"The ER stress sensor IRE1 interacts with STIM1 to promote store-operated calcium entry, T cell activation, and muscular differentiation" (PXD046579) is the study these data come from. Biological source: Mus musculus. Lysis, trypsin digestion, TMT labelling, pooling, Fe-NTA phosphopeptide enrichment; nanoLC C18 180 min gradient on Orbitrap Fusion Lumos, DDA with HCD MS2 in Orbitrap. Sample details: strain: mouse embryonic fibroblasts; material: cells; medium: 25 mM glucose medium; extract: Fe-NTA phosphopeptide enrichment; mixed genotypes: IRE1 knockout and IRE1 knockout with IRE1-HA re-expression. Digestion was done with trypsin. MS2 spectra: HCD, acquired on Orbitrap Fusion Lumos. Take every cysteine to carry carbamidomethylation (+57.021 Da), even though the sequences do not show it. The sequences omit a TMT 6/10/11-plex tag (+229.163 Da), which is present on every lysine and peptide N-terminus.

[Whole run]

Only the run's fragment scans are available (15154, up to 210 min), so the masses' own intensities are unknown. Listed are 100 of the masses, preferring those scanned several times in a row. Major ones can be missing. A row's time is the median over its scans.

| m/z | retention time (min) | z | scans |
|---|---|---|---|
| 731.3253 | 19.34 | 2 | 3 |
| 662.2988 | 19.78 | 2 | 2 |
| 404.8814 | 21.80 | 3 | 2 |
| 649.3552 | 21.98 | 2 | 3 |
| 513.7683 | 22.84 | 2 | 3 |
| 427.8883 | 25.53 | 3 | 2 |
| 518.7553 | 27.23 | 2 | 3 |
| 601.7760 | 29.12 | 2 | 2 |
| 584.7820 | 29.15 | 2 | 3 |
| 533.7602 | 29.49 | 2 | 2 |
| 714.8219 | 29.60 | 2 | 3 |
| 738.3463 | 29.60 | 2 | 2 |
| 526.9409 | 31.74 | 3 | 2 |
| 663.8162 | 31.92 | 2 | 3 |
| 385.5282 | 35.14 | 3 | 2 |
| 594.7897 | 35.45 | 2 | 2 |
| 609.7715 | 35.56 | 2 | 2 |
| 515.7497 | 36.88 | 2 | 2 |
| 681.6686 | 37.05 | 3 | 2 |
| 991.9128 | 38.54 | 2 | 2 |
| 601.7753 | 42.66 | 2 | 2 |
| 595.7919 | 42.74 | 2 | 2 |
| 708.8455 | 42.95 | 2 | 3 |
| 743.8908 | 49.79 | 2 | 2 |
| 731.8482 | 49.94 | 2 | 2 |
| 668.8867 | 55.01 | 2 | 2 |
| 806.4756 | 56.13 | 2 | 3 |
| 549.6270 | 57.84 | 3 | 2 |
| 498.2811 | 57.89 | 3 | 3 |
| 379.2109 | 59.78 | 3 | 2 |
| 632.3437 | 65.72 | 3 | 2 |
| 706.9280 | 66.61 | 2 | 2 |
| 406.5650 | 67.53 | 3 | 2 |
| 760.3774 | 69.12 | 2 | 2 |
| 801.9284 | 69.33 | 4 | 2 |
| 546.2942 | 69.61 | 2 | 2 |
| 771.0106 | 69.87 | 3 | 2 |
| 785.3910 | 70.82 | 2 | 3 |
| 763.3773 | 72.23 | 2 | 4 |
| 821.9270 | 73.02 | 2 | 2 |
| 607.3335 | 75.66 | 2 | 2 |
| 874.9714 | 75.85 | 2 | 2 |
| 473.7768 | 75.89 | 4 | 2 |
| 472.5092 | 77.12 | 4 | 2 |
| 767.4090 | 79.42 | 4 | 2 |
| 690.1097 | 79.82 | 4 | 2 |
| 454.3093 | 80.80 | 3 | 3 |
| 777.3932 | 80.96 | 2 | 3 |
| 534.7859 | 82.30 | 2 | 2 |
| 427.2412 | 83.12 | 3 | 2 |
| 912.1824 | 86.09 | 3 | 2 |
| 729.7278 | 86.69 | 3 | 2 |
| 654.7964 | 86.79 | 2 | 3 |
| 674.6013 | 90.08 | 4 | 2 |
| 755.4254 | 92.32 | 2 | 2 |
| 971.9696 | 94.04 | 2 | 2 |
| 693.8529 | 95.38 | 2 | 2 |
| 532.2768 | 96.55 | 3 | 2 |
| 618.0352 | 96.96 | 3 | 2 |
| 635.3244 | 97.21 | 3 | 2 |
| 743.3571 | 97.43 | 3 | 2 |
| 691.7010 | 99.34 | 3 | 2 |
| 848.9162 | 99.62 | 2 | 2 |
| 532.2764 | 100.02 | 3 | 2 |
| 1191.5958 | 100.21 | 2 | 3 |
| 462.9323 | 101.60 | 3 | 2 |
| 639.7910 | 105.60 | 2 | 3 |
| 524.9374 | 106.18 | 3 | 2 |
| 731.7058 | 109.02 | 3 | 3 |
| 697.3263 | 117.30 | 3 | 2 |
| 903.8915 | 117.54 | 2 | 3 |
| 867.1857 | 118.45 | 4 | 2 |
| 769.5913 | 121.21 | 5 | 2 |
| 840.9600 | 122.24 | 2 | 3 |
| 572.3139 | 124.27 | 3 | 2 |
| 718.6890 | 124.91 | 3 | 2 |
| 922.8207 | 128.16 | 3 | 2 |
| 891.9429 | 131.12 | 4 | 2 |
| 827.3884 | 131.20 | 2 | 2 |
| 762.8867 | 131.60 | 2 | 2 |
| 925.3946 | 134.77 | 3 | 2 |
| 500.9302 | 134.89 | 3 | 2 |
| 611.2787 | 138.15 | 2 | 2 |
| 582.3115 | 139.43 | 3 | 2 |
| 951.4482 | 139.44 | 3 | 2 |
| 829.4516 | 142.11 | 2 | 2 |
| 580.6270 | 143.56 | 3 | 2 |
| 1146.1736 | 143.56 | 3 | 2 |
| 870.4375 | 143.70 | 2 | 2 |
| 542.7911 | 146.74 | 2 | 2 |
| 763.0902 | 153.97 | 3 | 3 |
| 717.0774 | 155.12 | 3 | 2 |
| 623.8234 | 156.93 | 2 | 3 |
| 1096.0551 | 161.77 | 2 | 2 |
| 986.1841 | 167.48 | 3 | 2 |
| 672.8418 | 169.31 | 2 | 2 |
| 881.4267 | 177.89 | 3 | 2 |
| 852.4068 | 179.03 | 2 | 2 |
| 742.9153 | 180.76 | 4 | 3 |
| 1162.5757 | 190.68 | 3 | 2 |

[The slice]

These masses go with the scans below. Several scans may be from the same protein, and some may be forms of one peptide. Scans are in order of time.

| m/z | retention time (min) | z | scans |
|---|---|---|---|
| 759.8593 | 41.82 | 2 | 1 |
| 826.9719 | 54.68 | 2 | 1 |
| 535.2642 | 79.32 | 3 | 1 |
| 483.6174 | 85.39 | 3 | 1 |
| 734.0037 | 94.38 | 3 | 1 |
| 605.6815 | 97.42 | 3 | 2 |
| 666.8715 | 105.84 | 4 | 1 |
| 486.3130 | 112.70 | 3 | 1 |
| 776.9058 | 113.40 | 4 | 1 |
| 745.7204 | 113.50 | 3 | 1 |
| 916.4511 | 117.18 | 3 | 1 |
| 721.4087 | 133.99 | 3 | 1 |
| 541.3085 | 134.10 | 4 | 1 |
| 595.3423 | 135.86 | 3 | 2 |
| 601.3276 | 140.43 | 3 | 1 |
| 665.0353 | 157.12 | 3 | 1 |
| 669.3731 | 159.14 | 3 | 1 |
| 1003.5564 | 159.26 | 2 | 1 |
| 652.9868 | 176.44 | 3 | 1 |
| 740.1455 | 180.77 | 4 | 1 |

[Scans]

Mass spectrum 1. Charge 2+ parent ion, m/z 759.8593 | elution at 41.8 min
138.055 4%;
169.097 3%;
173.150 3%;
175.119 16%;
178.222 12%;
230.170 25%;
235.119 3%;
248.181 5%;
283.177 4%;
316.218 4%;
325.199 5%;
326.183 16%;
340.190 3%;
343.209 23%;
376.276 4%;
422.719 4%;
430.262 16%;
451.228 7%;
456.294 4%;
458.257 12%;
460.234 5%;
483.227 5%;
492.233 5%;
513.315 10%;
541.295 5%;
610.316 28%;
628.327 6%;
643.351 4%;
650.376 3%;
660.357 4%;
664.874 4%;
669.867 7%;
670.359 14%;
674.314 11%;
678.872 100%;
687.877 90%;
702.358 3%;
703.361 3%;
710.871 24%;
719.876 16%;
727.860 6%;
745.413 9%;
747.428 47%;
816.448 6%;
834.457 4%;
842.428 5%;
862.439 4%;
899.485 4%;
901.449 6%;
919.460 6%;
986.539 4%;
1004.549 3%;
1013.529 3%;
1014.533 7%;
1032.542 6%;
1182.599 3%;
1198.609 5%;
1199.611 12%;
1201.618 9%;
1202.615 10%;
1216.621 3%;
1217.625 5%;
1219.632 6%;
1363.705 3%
Peak identities: 175.12 (y1); 230.17 (cleaved tag); 316.22 (a1); 325.20 (y3-18); 326.18 (y3-17); 343.21 (y3); 430.26 (a2); 456.29 (y4); 458.26 (b2); 483.23 (b7-98^2); 513.32 (y5); 541.30 (b3-64); 650.38 (y6); 674.31 (b4-98); 710.87 (p-98^2); 727.86 (p-64^2); 747.43 (y7); 816.45 (y8-98)
Match: NNM(ox)S(ph)PHGIPAR
ID confidence: near certain
Other contenders: nothing close
From: Metastasis-associated protein MTA1 (Mta1, Q8K4B0)

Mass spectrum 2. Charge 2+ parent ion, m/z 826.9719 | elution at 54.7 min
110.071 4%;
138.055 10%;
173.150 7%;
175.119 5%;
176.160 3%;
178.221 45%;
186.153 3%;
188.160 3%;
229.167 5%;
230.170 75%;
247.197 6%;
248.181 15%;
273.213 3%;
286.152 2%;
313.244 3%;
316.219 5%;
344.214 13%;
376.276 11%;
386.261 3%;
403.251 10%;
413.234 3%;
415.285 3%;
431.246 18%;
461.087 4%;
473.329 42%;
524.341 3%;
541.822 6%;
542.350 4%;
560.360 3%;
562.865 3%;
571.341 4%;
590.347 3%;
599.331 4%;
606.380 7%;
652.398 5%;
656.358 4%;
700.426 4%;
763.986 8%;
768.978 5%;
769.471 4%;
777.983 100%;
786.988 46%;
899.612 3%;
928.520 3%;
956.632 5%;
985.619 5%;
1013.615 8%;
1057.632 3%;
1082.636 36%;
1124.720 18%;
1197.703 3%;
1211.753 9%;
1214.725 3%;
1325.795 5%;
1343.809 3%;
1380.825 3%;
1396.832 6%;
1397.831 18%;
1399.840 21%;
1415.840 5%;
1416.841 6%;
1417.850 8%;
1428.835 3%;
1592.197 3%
Peak identities: 230.17 (cleaved tag); 316.22 (a1); 344.21 (b1); 376.28 (y1); 403.25 (a2); 413.23 (b2-18); 415.29 (GK internal); 431.25 (b2); 473.33 (y2); 541.82 (b7-98^2); 542.35 (y3-98); 562.87 (y7-98^2); 571.34 (a4); 590.35 (b8-98^2); 599.33 (b4); 606.38 (y8-98^2); 656.36 (b5); 777.98 (p-98^2); 899.61 (y4-98); 956.63 (y5-98); 985.62 (a6); 1013.62 (b6); 1082.64 (b7-98); 1124.72 (y7-98); 1211.75 (y8-98)
Match: NSPAGKS(ph)PK
ID confidence: near certain
Other contenders: nothing close
From: RRP15-like protein (Rrp15, Q9CYX7)

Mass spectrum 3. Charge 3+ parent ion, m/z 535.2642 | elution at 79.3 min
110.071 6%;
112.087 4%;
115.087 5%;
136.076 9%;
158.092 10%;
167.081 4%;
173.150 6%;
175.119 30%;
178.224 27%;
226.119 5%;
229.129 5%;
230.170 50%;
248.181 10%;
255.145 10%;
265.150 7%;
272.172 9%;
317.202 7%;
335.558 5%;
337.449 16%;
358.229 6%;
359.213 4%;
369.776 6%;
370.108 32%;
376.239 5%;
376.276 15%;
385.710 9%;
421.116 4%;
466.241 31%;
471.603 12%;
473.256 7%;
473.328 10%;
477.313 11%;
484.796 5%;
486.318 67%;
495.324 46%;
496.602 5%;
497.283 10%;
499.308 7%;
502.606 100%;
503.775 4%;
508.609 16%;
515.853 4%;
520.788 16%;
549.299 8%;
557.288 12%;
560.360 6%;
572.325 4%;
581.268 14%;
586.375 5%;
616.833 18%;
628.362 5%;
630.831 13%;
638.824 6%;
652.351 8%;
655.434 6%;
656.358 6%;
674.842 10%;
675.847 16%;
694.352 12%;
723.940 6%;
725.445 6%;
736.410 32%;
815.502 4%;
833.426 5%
Peak identities: 112.09 (R-17 immonium); 136.08 (Y immonium); 158.09 (y1-17); 175.12 (y1); 229.13 (y2-17); 230.17 (cleaved tag); 317.20 (b1); 466.24 (y4); 502.61 (p-98^3); 503.78 (y9^2); 520.79 (b8-98^2); 549.30 (b9-98^2); 557.29 (b4-98); 581.27 (y5); 630.83 (b10-98^2); 656.36 (b5-98); 694.35 (y6); 833.43 (y7-17)
Match: SNS(ph)GVRLDGYAR
ID confidence: likely
Other contenders: S(ph)NSGVRLDGYAR - long shot
From: Phosphorylase b kinase regulatory subunit alpha, skeletal muscle isoform (Phka1, P18826) (or a close relative)

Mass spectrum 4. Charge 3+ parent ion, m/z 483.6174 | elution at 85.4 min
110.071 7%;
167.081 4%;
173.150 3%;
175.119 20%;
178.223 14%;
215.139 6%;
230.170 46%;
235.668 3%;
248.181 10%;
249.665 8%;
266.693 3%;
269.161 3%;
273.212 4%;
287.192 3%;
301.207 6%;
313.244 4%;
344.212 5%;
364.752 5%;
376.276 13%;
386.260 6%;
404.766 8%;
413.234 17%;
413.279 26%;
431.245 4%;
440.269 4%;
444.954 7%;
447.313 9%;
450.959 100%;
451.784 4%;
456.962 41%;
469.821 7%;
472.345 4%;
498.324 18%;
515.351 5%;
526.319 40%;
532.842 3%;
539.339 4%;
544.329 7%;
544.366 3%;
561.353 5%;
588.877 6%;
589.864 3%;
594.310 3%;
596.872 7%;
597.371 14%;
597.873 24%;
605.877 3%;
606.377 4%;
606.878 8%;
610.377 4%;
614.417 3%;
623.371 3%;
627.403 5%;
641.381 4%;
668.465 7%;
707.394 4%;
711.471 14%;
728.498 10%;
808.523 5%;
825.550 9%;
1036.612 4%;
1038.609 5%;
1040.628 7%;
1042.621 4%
Peak identities: 175.12 (y1); 230.17 (cleaved tag); 266.69 (y2^2); 287.19 (b1); 344.21 (b2); 364.75 (y4^2); 404.77 (y5-17^2); 413.23 (b3-98); 413.28 (y5^2); 450.96 (p-98^3); 469.82 (y6^2); 515.35 (y2-17); 526.32 (b4-98); 532.84 (y8-98^2); 588.88 (b8-98^2); 614.42 (y3-17); 623.37 (b5-98); 711.47 (y4-17); 728.50 (y4); 808.52 (y5-17); 825.55 (y5)
Match: GGS(ph)LPPVKR
ID confidence: near certain
Other contenders: nothing close
From: Metastasis-associated protein MTA1 (Mta1, Q8K4B0)

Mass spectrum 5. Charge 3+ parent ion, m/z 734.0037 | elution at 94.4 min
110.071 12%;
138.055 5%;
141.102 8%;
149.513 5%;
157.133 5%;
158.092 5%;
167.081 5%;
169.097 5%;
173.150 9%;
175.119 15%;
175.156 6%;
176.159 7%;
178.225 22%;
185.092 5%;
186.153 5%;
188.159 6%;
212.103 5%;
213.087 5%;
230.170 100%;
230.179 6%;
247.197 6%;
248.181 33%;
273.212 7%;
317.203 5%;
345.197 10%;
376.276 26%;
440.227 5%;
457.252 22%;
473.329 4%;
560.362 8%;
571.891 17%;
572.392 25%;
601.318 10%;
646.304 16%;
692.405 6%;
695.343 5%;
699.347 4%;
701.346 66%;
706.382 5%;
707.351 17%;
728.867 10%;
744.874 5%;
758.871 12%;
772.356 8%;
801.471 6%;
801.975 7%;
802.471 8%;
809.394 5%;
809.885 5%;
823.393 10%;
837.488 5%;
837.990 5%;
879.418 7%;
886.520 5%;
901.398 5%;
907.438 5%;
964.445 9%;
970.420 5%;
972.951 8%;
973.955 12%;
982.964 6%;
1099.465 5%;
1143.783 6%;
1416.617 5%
Peak identities: 158.09 (y1-17); 175.12 (y1); 230.17 (cleaved tag); 317.20 (a1); 345.20 (b1); 440.23 (y5-17); 457.25 (y5); 601.32 (b6-98^2); 646.30 (b3); 701.35 (p-98^3); 728.87 (y12-98^2); 758.87 (b9-98^2); 772.36 (y8); 823.39 (b10-98^2); 879.42 (y14-98^2); 901.40 (y9); 907.44 (b12-98^2); 970.42 (y10-98); 1099.47 (y11-98)
Match: DWDKES(ph)EGEEPAGGR
ID confidence: near certain
Other contenders: nothing close
From: RRP15-like protein (Rrp15, Q9CYX7)

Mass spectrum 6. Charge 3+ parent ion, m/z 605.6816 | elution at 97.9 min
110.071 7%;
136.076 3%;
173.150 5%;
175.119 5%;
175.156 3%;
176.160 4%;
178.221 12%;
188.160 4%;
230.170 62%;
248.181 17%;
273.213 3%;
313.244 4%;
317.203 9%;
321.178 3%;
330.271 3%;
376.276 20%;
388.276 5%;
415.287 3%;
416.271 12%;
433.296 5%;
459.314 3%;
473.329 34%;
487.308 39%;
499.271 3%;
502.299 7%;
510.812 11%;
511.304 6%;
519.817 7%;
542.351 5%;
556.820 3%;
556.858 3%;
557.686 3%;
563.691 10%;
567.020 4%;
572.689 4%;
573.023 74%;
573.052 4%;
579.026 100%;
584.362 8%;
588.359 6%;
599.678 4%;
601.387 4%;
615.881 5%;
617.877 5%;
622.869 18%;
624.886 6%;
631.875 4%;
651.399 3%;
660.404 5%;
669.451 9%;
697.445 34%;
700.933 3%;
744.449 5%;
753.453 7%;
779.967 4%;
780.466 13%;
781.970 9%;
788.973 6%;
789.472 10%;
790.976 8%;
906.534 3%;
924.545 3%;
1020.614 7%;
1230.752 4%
Peak identities: 230.17 (cleaved tag); 317.20 (b1); 376.28 (y1); 388.28 (a2); 416.27 (b2); 459.31 (a3); 473.33 (y2); 487.31 (b3); 510.81 (y7-98^2); 542.35 (y3-98); 573.02 (p-98^3); 584.36 (b4); 588.36 (b9^2); 599.68 (p-18^3); 615.88 (y9-98^2); 622.87 (b10-98^2); 651.40 (y10-98^2); 669.45 (a5); 697.45 (b5); 700.93 (y11-98^2); 1020.61 (y7-98); 1230.75 (y9-98)
Match: SVAPLPPQRS(ph)PK
ID confidence: near certain
Other contenders: nothing close
From: Rhotekin (Rtkn, Q8C6B2)

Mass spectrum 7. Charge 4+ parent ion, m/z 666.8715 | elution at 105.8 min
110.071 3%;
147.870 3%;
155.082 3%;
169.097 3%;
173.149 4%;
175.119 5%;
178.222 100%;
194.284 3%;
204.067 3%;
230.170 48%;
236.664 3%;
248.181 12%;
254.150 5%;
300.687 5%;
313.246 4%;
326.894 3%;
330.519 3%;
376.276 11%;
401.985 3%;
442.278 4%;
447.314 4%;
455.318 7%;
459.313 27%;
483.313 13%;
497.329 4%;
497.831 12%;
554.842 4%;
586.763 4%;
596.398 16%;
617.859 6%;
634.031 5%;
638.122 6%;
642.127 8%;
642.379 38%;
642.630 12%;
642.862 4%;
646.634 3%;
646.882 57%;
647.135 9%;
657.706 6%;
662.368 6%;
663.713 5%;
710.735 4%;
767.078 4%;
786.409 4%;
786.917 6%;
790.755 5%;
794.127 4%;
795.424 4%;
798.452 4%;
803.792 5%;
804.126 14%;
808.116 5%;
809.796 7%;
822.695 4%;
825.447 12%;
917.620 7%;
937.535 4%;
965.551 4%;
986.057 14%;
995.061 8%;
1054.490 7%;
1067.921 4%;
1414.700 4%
Peak identities: 230.17 (cleaved tag); 376.28 (y1); 455.32 (a3); 459.31 (y4^2); 483.31 (b3); 596.40 (b4); 642.38 (p-98^4); 642.63 (p-98^4 iso1); 662.37 (p-18^4); 825.45 (b15-98^2); 917.62 (y4); 937.54 (y14-98^2); 986.06 (y15-98^2)
Match: PGVIPSESNGLSRGS(ph)PSKK
ID confidence: long shot
Other contenders: PGVIPS(ph)ESNGLSRGSPSKK - long shot; PGVIPSES(ph)NGLSRGSPSKK - long shot; PGVIPSESNGLS(ph)RGSPSKK - long shot
From: Ubiquitin carboxyl-terminal hydrolase 1 (Usp1, Q8BJQ2)

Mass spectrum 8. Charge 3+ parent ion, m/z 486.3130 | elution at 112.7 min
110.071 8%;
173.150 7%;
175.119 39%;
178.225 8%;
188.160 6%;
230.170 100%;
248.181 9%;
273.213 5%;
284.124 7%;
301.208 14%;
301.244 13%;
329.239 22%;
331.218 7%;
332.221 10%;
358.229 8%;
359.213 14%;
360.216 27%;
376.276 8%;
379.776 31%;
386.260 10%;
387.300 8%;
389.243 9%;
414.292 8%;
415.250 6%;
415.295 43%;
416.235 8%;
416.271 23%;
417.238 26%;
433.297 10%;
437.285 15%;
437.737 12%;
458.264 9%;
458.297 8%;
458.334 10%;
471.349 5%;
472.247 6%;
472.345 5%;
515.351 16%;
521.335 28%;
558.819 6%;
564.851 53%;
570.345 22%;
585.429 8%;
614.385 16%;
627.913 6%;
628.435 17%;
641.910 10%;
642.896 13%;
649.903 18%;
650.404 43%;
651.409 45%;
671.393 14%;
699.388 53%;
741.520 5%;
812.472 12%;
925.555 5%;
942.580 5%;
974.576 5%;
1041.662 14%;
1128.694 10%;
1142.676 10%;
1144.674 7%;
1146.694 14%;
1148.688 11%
Peak identities: 175.12 (y1); 230.17 (cleaved tag); 284.12 (PGE internal); 301.24 (a1); 329.24 (b1); 379.78 (y4^2); 416.27 (b2); 515.35 (y2-17); 521.34 (y7^2); 564.85 (y8^2); 570.35 (b4); 628.44 (y3-17); 641.91 (b8^2); 671.39 (a5); 699.39 (b5); 741.52 (y4-17); 812.47 (b6); 925.56 (b7); 1041.66 (y7); 1128.69 (y8)
Match: VSPGEILKR
ID confidence: near certain
Other contenders: nothing close
From: RRP15-like protein (Rrp15, Q9CYX7)

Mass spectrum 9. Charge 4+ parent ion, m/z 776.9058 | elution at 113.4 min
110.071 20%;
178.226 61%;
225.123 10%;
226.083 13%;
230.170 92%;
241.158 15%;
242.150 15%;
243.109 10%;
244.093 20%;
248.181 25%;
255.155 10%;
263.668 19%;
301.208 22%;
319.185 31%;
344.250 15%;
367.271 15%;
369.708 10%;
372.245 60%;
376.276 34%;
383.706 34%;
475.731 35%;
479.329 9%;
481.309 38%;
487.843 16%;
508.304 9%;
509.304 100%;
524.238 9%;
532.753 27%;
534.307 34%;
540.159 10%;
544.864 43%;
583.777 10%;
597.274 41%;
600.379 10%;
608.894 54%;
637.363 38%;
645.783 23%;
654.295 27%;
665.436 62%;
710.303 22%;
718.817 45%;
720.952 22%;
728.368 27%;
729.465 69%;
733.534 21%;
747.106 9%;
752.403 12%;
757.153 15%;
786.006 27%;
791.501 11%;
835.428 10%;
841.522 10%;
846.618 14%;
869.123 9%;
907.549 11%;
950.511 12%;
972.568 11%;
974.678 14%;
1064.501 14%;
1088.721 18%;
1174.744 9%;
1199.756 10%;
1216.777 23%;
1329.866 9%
Peak identities: 110.07 (H immonium); 226.08 (NE-18 internal); 230.17 (cleaved tag); 242.15 (IQ internal); 243.11 (QN internal); 244.09 (NE internal); 255.16 (b3^2); 301.21 (b1); 319.19 (b4^2); 344.25 (a2); 367.27 (y2^2); 372.25 (b2); 376.28 (y1); 383.71 (b5^2); 475.73 (b7-98^2); 479.33 (y4-17^2); 481.31 (a3); 487.84 (y4^2); 509.30 (b3); 532.75 (b8-98^2); 544.86 (y5^2); 597.27 (b9-98^2); 600.38 (y6-17^2); 608.89 (y6^2); 637.36 (b4); 654.30 (b10-98^2); 665.44 (y7^2); 718.82 (b11-98^2); 720.95 (y8-17^2); 729.47 (y8^2); 733.53 (y2); 786.01 (y9^2); 835.43 (b6-98); 841.52 (y10-18^2); 846.62 (y3); 907.55 (y11^2); 974.68 (y4); 1064.50 (b8-98); 1088.72 (y5); 1199.76 (y6-17); 1216.78 (y6); 1329.87 (y7)
Match: AAHQES(ph)DNENEIQIQNQLKK
ID confidence: near certain
Other contenders: nothing close
From: Zinc finger MYM-type protein 4 (Zmym4, A2A791)

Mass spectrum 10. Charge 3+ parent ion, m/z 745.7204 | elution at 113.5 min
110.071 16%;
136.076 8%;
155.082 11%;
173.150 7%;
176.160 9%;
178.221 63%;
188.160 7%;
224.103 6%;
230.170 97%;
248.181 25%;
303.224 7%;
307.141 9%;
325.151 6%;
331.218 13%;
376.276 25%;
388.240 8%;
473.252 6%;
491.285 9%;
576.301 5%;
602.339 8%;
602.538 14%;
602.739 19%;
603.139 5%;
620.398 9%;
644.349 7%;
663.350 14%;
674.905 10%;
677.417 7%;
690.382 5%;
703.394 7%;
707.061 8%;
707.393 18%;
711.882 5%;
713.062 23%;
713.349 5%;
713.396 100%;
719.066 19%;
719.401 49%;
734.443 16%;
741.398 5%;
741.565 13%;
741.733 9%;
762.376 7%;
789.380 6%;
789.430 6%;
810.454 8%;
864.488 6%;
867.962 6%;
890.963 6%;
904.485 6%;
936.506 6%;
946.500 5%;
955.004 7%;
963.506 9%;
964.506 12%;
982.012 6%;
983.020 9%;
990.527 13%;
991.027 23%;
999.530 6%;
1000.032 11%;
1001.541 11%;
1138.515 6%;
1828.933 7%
Peak identities: 230.17 (cleaved tag); 303.22 (a1); 331.22 (b1); 376.28 (y1); 388.24 (b2); 491.29 (a3); 576.30 (b4); 620.40 (y3); 674.91 (y9^2); 677.42 (y4); 713.06 (p-98^3); 734.44 (y5); 789.38 (b7-98)
Match: TGMGS(ph)GSAGKEGGPFK
ID confidence: toss-up
Other contenders: TGMGSGS(ph)AGKEGGPFK - toss-up
From: C2 domain-containing protein 5 (C2cd5, Q7TPS5)

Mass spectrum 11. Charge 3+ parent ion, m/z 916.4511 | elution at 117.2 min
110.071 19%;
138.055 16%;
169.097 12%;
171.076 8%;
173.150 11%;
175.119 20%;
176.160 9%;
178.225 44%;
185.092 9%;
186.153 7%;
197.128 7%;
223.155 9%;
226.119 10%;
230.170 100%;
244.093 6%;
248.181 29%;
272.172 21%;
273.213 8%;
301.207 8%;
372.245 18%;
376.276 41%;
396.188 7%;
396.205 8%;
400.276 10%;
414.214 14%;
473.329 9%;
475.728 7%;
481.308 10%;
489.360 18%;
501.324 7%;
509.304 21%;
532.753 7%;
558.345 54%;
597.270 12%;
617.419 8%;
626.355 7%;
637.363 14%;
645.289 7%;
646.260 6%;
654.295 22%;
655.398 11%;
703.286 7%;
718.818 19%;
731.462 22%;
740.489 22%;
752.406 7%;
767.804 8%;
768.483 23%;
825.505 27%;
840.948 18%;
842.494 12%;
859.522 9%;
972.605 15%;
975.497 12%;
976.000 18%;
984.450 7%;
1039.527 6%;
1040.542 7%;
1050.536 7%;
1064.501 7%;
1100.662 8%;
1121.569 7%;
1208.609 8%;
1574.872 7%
Compared with scan 9, this peptide measures about 357.26 Da lighter. Recurring here: scan 9's b1, b2, b3, b4 and y1. Shifted by that mass: scan 9's y3 to 489.36 (y2 here), y4 to 617.42 (y3 here), y5 to 731.46 (y4 here), y6 to 859.52 (y5 here), y7 to 972.61 (y6 here).
Peak identities: 110.07 (H immonium); 230.17 (cleaved tag); 273.21 (a1); 301.21 (b1); 372.25 (b2); 376.28 (y1); 475.73 (b7-98^2); 481.31 (a3); 489.36 (y2); 509.30 (b3); 532.75 (b8-98^2); 597.27 (b9-98^2); 617.42 (y3); 637.36 (b4); 646.26 (b9^2); 654.30 (b10-98^2); 703.29 (b10^2); 718.82 (b11-98^2); 731.46 (y4); 767.80 (b11^2); 842.49 (y5-17); 859.52 (y5); 972.61 (y6); 1064.50 (b8-98); 1100.66 (y7)
Match: AAHQES(ph)DNENEIQIQNQLK
ID confidence: near certain
Other contenders: nothing close
From: Zinc finger MYM-type protein 4 (Zmym4, A2A791)

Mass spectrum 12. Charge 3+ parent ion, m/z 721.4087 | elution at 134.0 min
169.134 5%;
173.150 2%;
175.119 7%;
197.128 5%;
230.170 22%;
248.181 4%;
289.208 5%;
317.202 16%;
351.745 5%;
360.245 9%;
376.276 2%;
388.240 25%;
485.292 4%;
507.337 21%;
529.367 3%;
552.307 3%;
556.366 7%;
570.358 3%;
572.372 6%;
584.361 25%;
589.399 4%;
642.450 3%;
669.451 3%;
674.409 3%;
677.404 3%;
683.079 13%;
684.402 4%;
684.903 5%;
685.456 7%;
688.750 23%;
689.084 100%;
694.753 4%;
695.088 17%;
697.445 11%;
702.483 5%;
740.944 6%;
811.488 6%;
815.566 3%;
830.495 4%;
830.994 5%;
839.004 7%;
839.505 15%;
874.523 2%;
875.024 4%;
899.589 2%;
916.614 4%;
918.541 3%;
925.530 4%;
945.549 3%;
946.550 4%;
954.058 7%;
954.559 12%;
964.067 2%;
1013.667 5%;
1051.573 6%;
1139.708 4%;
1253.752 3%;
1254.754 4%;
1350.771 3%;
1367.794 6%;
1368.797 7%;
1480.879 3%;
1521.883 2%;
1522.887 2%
Peak identities: 169.13 (PV-28 internal); 175.12 (y1); 197.13 (PV internal); 230.17 (cleaved tag); 289.21 (a1); 317.20 (b1); 351.75 (y4^2); 360.25 (a2); 388.24 (b2); 485.29 (b3); 507.34 (y7^2); 556.37 (a4); 570.36 (y9-98^2); 572.37 (y3-17); 584.36 (b4); 589.40 (y3); 669.45 (a5); 684.40 (y11-98^2); 684.90 (y11-98^2 iso1); 685.46 (y4-17); 688.75 (p-98^3); 697.45 (b5); 702.48 (y4); 740.94 (y12-98^2); 811.49 (b6); 815.57 (y5); 839.00 (y14-98^2); 874.52 (y15-98^2); 875.02 (y15-98^2 iso1); 899.59 (y6-17); 916.61 (y6); 925.53 (b7); 1013.67 (y7); 1051.57 (b9-98); 1139.71 (y9-98); 1253.75 (y10-98); 1254.75 (y10-98 iso1); 1367.79 (y11-98); 1368.80 (y11-98 iso1); 1480.88 (y12-98)
Match: SAPVINNGS(ph)PTILGKR
ID confidence: near certain
Other contenders: nothing close
From: Metastasis-associated protein MTA1 (Mta1, Q8K4B0)

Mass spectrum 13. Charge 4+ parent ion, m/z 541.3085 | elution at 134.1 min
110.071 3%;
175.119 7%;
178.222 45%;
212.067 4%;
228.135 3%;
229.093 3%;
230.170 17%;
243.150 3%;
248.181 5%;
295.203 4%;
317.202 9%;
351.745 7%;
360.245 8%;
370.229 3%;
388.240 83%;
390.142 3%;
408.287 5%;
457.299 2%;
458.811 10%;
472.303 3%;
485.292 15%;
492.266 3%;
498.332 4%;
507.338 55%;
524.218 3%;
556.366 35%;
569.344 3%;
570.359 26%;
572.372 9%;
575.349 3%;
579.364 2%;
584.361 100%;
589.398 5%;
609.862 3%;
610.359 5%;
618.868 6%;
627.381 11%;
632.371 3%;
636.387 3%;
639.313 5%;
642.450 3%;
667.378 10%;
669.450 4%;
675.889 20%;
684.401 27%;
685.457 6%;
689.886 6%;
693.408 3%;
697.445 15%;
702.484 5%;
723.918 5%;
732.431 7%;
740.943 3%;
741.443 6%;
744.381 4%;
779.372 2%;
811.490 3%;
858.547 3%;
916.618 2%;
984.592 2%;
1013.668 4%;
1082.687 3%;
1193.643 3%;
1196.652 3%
The same neutral mass as scan 12, at another charge and at about the same time. The peaks in common include scan 12's b6, y1, y3, y4, y4^2, y6, y7 and y7^2.
Peak identities: 175.12 (y1); 228.14 (IN internal); 229.09 (NN internal); 230.17 (cleaved tag); 295.20 (y3^2); 317.20 (b1); 351.75 (y4^2); 360.25 (a2); 370.23 (b2-18); 388.24 (b2); 408.29 (y5^2); 457.30 (a3); 458.81 (y6^2); 485.29 (b3); 498.33 (y7-18^2); 507.34 (y7^2); 556.37 (a4); 570.36 (y9-98^2); 572.37 (y3-17); 584.36 (b4); 589.40 (y3); 627.38 (y10-98^2); 669.45 (a5); 684.40 (y11-98^2); 685.46 (y4-17); 697.45 (b5); 702.48 (y4); 740.94 (y12-98^2); 811.49 (b6); 916.62 (y6); 1013.67 (y7); 1082.69 (y8-98)
Match: SAPVINNGS(ph)PTILGKR
ID confidence: near certain
Other contenders: nothing close
From: Metastasis-associated protein MTA1 (Mta1, Q8K4B0)

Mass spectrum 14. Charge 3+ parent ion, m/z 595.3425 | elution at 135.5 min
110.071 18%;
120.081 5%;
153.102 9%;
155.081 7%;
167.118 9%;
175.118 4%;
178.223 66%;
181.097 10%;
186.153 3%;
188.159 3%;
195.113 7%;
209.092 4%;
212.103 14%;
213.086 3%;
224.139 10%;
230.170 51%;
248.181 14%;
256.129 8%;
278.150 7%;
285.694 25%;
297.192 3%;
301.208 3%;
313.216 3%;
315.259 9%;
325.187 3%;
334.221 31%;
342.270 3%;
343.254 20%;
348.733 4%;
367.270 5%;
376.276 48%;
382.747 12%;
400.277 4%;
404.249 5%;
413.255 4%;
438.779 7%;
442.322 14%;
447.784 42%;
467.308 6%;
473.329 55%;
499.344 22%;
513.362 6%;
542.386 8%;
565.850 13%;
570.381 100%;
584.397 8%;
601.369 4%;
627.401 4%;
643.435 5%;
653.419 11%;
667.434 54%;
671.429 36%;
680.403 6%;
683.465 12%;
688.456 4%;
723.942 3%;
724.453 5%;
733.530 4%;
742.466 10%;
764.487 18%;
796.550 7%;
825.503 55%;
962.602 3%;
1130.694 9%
Peak identities: 167.12 (PP-28 internal); 195.11 (PP internal); 230.17 (cleaved tag); 285.69 (y3^2); 315.26 (a1); 334.22 (y4^2); 343.25 (b1); 376.28 (y1); 382.75 (y5^2); 442.32 (b2); 473.33 (y2); 499.34 (b3); 542.39 (a4); 570.38 (b4); 643.44 (a5); 653.42 (b5-18); 667.43 (y4); 671.43 (b5); 724.45 (b6-18); 742.47 (b6); 764.49 (y5); 825.50 (b7-98)
Match: LVGATAT(ph)PPPPPK
ID confidence: near certain
Other contenders: nothing close
From: UAP56-interacting factor (Fyttd1, Q91Z49)

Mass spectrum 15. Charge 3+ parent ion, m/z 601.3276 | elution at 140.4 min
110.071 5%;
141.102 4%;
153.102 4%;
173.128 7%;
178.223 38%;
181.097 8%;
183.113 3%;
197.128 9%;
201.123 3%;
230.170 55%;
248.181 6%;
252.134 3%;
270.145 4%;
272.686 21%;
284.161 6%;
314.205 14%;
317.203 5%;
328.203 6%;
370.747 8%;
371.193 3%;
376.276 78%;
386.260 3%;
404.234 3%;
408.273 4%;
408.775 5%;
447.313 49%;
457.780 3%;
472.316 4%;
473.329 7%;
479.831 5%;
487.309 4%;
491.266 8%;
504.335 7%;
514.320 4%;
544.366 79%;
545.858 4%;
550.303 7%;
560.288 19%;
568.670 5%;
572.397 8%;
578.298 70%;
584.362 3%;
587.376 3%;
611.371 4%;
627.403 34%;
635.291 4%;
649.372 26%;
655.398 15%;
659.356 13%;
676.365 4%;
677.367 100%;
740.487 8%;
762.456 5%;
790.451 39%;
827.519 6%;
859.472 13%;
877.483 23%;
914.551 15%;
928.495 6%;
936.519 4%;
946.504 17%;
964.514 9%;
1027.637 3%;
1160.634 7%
Peak identities: 173.13 (LS-28 internal); 183.11 (LS-18 internal); 201.12 (LS internal); 230.17 (cleaved tag); 272.69 (y3^2); 314.21 (y4-98^2); 317.20 (b1); 370.75 (y5-98^2); 376.28 (y1); 404.23 (b2); 447.31 (y2); 457.78 (y7-98^2); 491.27 (b3); 514.32 (y8-98^2); 544.37 (y3); 550.30 (a4); 560.29 (b4-18); 568.67 (p-98^3); 578.30 (b4); 627.40 (y4-98); 649.37 (a5); 659.36 (b5-18); 677.37 (b5); 740.49 (y5-98); 762.46 (a6); 790.45 (b6); 827.52 (y6-98); 859.47 (b7-18); 877.48 (b7); 914.55 (y7-98); 936.52 (a8); 946.50 (b8-18); 964.51 (b8); 1027.64 (y8-98); 1160.63 (b10-98)
Match: SSSSVLSSLT(ph)PAK
ID confidence: near certain
Other contenders: nothing close
From: Metastasis-associated protein MTA1 (Mta1, Q8K4B0)

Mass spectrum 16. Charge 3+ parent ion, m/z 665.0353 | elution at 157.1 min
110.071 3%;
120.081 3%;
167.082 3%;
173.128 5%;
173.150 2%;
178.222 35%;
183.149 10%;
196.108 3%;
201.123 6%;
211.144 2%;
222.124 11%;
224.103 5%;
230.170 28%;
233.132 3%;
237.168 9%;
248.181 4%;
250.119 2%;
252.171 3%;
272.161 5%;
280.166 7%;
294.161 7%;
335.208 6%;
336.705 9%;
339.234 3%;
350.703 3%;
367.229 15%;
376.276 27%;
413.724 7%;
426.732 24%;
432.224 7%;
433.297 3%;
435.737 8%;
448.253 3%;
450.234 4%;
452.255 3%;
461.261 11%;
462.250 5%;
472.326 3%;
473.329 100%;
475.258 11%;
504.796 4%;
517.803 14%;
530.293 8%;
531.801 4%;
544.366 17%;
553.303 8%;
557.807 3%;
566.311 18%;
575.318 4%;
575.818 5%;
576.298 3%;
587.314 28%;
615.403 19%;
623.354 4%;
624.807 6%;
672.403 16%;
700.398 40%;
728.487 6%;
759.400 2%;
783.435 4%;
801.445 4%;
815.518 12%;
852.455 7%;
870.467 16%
Peak identities: 110.07 (H immonium); 173.13 (IS-28 internal); 183.15 (PI-28 internal); 201.12 (IS internal); 211.14 (PI internal); 230.17 (cleaved tag); 237.17 (y2^2); 272.16 (GIT internal); 294.16 (b3^2); 339.23 (a1); 350.70 (b4^2); 367.23 (b1); 376.28 (y1); 435.74 (b6-98^2); 473.33 (y2); 530.29 (b2); 544.37 (y3); 587.31 (b3); 615.40 (y4); 672.40 (a4); 700.40 (b4); 728.49 (y5); 783.44 (b5-18); 801.45 (b5); 815.52 (y6); 870.47 (b6-98)
Match: HYGITS(ph)PISLAAPK
ID confidence: near certain
Other contenders: nothing close
From: Poly(A) polymerase alpha (Papola, Q61183)

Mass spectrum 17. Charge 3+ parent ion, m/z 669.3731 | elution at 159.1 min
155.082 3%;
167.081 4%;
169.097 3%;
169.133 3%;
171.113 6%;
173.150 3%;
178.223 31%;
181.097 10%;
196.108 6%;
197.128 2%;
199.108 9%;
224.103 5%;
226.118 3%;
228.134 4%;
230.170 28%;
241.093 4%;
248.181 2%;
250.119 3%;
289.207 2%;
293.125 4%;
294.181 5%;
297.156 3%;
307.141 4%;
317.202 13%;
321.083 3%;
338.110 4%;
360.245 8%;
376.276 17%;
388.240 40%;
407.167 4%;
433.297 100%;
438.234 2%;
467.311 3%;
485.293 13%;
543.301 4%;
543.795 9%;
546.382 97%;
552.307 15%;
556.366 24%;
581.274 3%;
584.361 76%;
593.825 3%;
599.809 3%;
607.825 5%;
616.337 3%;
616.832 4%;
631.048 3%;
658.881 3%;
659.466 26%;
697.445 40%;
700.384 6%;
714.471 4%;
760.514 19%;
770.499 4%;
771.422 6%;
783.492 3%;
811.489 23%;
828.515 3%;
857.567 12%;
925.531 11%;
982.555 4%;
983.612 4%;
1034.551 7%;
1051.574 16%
Compared with scan 12, this peptide measures about 156.11 Da lighter. Recurring here: scan 12's b1, b2, b3, b4, b5, b6 and b7. Shifted by that mass: scan 12's y3 to 433.30 (y2 here), y4 to 546.38 (y3 here), y5 to 659.47 (y4 here), y6 to 760.51 (y5 here), y7 to 857.57 (y6 here).
Peak identities: 169.10 (AP internal); 169.13 (PV-28 internal); 171.11 (LG internal); 181.10 (PT-18 internal); 197.13 (PV internal); 199.11 (PT internal); 228.13 (IN internal); 230.17 (cleaved tag); 289.21 (a1); 317.20 (b1); 360.25 (a2); 376.28 (y1); 388.24 (b2); 433.30 (y2); 485.29 (b3); 546.38 (y3); 556.37 (a4); 584.36 (b4); 659.47 (y4); 697.45 (b5); 760.51 (y5); 783.49 (a6); 811.49 (b6); 857.57 (y6); 925.53 (b7); 982.56 (b8); 983.61 (y8-98); 1051.57 (b9-98)
Match: SAPVINNGS(ph)PTILGK
ID confidence: near certain
Other contenders: nothing close
From: Metastasis-associated protein MTA1 (Mta1, Q8K4B0)

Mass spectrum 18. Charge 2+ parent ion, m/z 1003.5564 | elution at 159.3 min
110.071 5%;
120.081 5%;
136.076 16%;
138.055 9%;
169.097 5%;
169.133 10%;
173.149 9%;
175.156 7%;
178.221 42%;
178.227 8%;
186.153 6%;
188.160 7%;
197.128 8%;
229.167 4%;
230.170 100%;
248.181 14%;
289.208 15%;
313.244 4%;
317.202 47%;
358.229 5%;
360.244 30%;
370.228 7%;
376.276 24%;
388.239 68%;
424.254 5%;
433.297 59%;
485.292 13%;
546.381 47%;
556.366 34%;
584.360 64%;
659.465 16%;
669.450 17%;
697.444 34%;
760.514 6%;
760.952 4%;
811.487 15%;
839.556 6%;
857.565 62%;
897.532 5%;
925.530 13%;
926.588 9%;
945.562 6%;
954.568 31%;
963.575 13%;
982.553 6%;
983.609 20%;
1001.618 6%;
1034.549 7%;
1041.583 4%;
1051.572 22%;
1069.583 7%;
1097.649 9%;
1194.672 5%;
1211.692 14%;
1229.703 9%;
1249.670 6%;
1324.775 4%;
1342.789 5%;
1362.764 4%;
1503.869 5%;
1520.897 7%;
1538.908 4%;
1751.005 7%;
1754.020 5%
The same neutral mass as scan 17, in a different charge state and at about the same time. The peaks in common include that scan's b7, b8, y1, y2, y3, y4, y5 and y6.
Peak identities: 169.10 (AP internal); 169.13 (PV-28 internal); 197.13 (PV internal); 230.17 (cleaved tag); 289.21 (a1); 317.20 (b1); 360.24 (a2); 370.23 (b2-18); 376.28 (y1); 388.24 (b2); 424.25 (PVIN internal); 433.30 (y2); 485.29 (b3); 546.38 (y3); 556.37 (a4); 584.36 (b4); 659.47 (y4); 669.45 (a5); 697.44 (b5); 760.51 (y5); 760.95 (y13-98^2); 811.49 (b6); 839.56 (y6-18); 857.57 (y6); 897.53 (a7); 925.53 (b7); 926.59 (y7-98); 954.57 (p-98^2); 982.55 (b8); 983.61 (y8-98); 1051.57 (b9-98); 1097.65 (y9-98); 1211.69 (y10-98); 1249.67 (b11-98); 1324.78 (y11-98); 1362.76 (b12-98); 1520.90 (y13-98)
Match: SAPVINNGS(ph)PTILGK
ID confidence: near certain
Other contenders: nothing close
From: Metastasis-associated protein MTA1 (Mta1, Q8K4B0)

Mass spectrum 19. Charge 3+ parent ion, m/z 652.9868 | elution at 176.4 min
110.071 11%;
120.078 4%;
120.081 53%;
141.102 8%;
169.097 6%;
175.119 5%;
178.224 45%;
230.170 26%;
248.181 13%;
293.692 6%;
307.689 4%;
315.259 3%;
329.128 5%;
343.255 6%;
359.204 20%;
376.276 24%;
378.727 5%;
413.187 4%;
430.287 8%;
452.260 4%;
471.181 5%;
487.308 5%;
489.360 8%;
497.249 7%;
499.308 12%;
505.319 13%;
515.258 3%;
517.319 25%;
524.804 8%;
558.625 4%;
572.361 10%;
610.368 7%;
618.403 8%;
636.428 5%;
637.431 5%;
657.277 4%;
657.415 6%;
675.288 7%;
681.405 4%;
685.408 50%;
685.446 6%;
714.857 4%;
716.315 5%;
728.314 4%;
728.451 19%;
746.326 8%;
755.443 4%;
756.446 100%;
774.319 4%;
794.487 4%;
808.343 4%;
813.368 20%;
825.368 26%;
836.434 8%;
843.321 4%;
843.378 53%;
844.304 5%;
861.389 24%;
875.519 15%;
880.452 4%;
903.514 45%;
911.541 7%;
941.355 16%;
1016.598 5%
Peak identities: 120.08 (F immonium); 141.10 (PA-28 internal); 169.10 (PA internal); 175.12 (y1); 230.17 (cleaved tag); 315.26 (a1); 329.13 (PAC internal); 343.26 (b1); 359.20 (y3); 430.29 (b2); 471.18 (y8^2); 499.31 (b3-18); 515.26 (y5-98); 517.32 (b3); 657.42 (a5); 675.29 (y6-98); 685.41 (b5); 728.45 (a6); 746.33 (y7-98); 756.45 (b6); 843.38 (y8-98); 844.30 (y7); 875.52 (a7); 903.51 (b7); 941.36 (y8); 1016.60 (b8)
Match: LSSPAAFLPACSS(ph)PSR
ID confidence: likely
Other contenders: LSSPAAFLPACS(ph)SPSR - long shot
From: C2 domain-containing protein 5 (C2cd5, Q7TPS5)

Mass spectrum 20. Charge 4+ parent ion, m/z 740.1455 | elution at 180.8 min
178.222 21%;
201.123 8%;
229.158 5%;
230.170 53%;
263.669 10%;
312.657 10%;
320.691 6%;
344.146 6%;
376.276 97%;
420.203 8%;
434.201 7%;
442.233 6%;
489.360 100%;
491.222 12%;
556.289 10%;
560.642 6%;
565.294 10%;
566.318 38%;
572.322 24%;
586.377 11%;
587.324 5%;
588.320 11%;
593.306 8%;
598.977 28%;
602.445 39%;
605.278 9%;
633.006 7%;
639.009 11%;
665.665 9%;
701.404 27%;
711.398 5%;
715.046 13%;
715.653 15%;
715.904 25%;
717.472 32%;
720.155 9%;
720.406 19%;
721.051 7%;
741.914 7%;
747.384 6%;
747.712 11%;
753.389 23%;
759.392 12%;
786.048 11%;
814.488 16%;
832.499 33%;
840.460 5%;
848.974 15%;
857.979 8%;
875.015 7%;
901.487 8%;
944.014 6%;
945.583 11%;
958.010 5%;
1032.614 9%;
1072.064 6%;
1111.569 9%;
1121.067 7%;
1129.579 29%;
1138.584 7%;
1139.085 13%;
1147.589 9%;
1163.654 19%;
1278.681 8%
Peak identities: 201.12 (SL internal); 229.16 (b2^2); 230.17 (cleaved tag); 263.67 (b3-98^2); 312.66 (b3^2); 320.69 (b4-98^2); 344.15 (LDD internal); 376.28 (y1); 434.20 (b5^2); 442.23 (b6-98^2); 489.36 (y2); 491.22 (b6^2); 556.29 (b8-98^2); 586.38 (LDK internal); 598.98 (b11^3); 602.45 (y3); 605.28 (b8^2); 701.40 (DKID internal); 715.65 (p-98^4); 715.90 (p-98^4 iso1); 717.47 (y4); 747.71 (b15^3); 786.05 (b16^3); 814.49 (y5-18); 832.50 (y5); 848.97 (b11-98^2); 875.02 (y11^2); 945.58 (y6); 958.01 (b13-98^2); 1032.61 (y7); 1072.06 (b15-98^2); 1111.57 (b8-98); 1129.58 (b16-98^2); 1163.65 (y8); 1278.68 (y9)
Match: ARS(ph)NENLDKIDMSLDDIIK
ID confidence: near certain
Other contenders: nothing close
From: UAP56-interacting factor (Fyttd1, Q91Z49)

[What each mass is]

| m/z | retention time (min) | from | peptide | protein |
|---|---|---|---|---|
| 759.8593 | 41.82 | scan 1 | NNM(ox)S(ph)PHGIPAR | Mta1 |
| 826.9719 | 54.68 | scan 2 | NSPAGKS(ph)PK | Rrp15 |
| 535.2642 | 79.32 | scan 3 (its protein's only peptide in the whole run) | SNS(ph)GVRLDGYAR (site uncertain) | Phka1 (or a close relative) (rests on one peptide) |
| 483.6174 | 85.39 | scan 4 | GGS(ph)LPPVKR | Mta1 |
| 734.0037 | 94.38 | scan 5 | DWDKES(ph)EGEEPAGGR | Rrp15 |
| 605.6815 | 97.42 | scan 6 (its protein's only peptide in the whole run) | SVAPLPPQRS(ph)PK | Rtkn (rests on one peptide) |
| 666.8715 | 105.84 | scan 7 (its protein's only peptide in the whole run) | PGVIPSESNGLSRGS(ph)PSKK (site uncertain) | Usp1 (rests on one peptide) |
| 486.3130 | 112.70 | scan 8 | VSPGEILKR | Rrp15 |
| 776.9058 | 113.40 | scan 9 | AAHQES(ph)DNENEIQIQNQLKK | Zmym4 |
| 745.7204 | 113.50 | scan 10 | TGMGS(ph)GSAGKEGGPFK (site uncertain) | C2cd5 |
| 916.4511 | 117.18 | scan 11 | AAHQES(ph)DNENEIQIQNQLK | Zmym4 |
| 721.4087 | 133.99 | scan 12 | SAPVINNGS(ph)PTILGKR | Mta1 |
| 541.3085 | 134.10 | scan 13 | SAPVINNGS(ph)PTILGKR | Mta1 |
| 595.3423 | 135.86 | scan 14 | LVGATAT(ph)PPPPPK | Fyttd1 |
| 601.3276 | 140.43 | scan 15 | SSSSVLSSLT(ph)PAK | Mta1 |
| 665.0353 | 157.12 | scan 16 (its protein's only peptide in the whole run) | HYGITS(ph)PISLAAPK | Papola (rests on one peptide) |
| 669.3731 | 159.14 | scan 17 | SAPVINNGS(ph)PTILGK | Mta1 |
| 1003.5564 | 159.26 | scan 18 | SAPVINNGS(ph)PTILGK | Mta1 |
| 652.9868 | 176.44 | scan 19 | LSSPAAFLPACSS(ph)PSR (site uncertain) | C2cd5 |
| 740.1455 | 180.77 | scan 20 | ARS(ph)NENLDKIDMSLDDIIK | Fyttd1 |

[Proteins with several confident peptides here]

- Scans 1, 4, 12, 13, 15, 17 and 18: 5 peptides of Metastasis-associated protein MTA1 (Mta1, Q8K4B0). These scans cover residues 446-456, 555-583 and 637-645 of its 715 residues.
- Scans 2, 5 and 8: 3 peptides of RRP15-like protein (Rrp15, Q9CYX7). These scans cover residues 10-18, 223-231 and 260-274 of its 281 residues.
- Scans 9 and 11: 2 peptides of Zinc finger MYM-type protein 4 (Zmym4, A2A791). These scans cover residues 116-135 of its 1549 residues.
- Scans 10 and 19: 2 peptides of C2 domain-containing protein 5 (C2cd5, Q7TPS5). These scans cover residues 248-263 and 317-332 of its 1016 residues.
- Scans 14 and 20: 2 peptides of UAP56-interacting factor (Fyttd1, Q91Z49). These scans cover residues 8-39 of its 317 residues.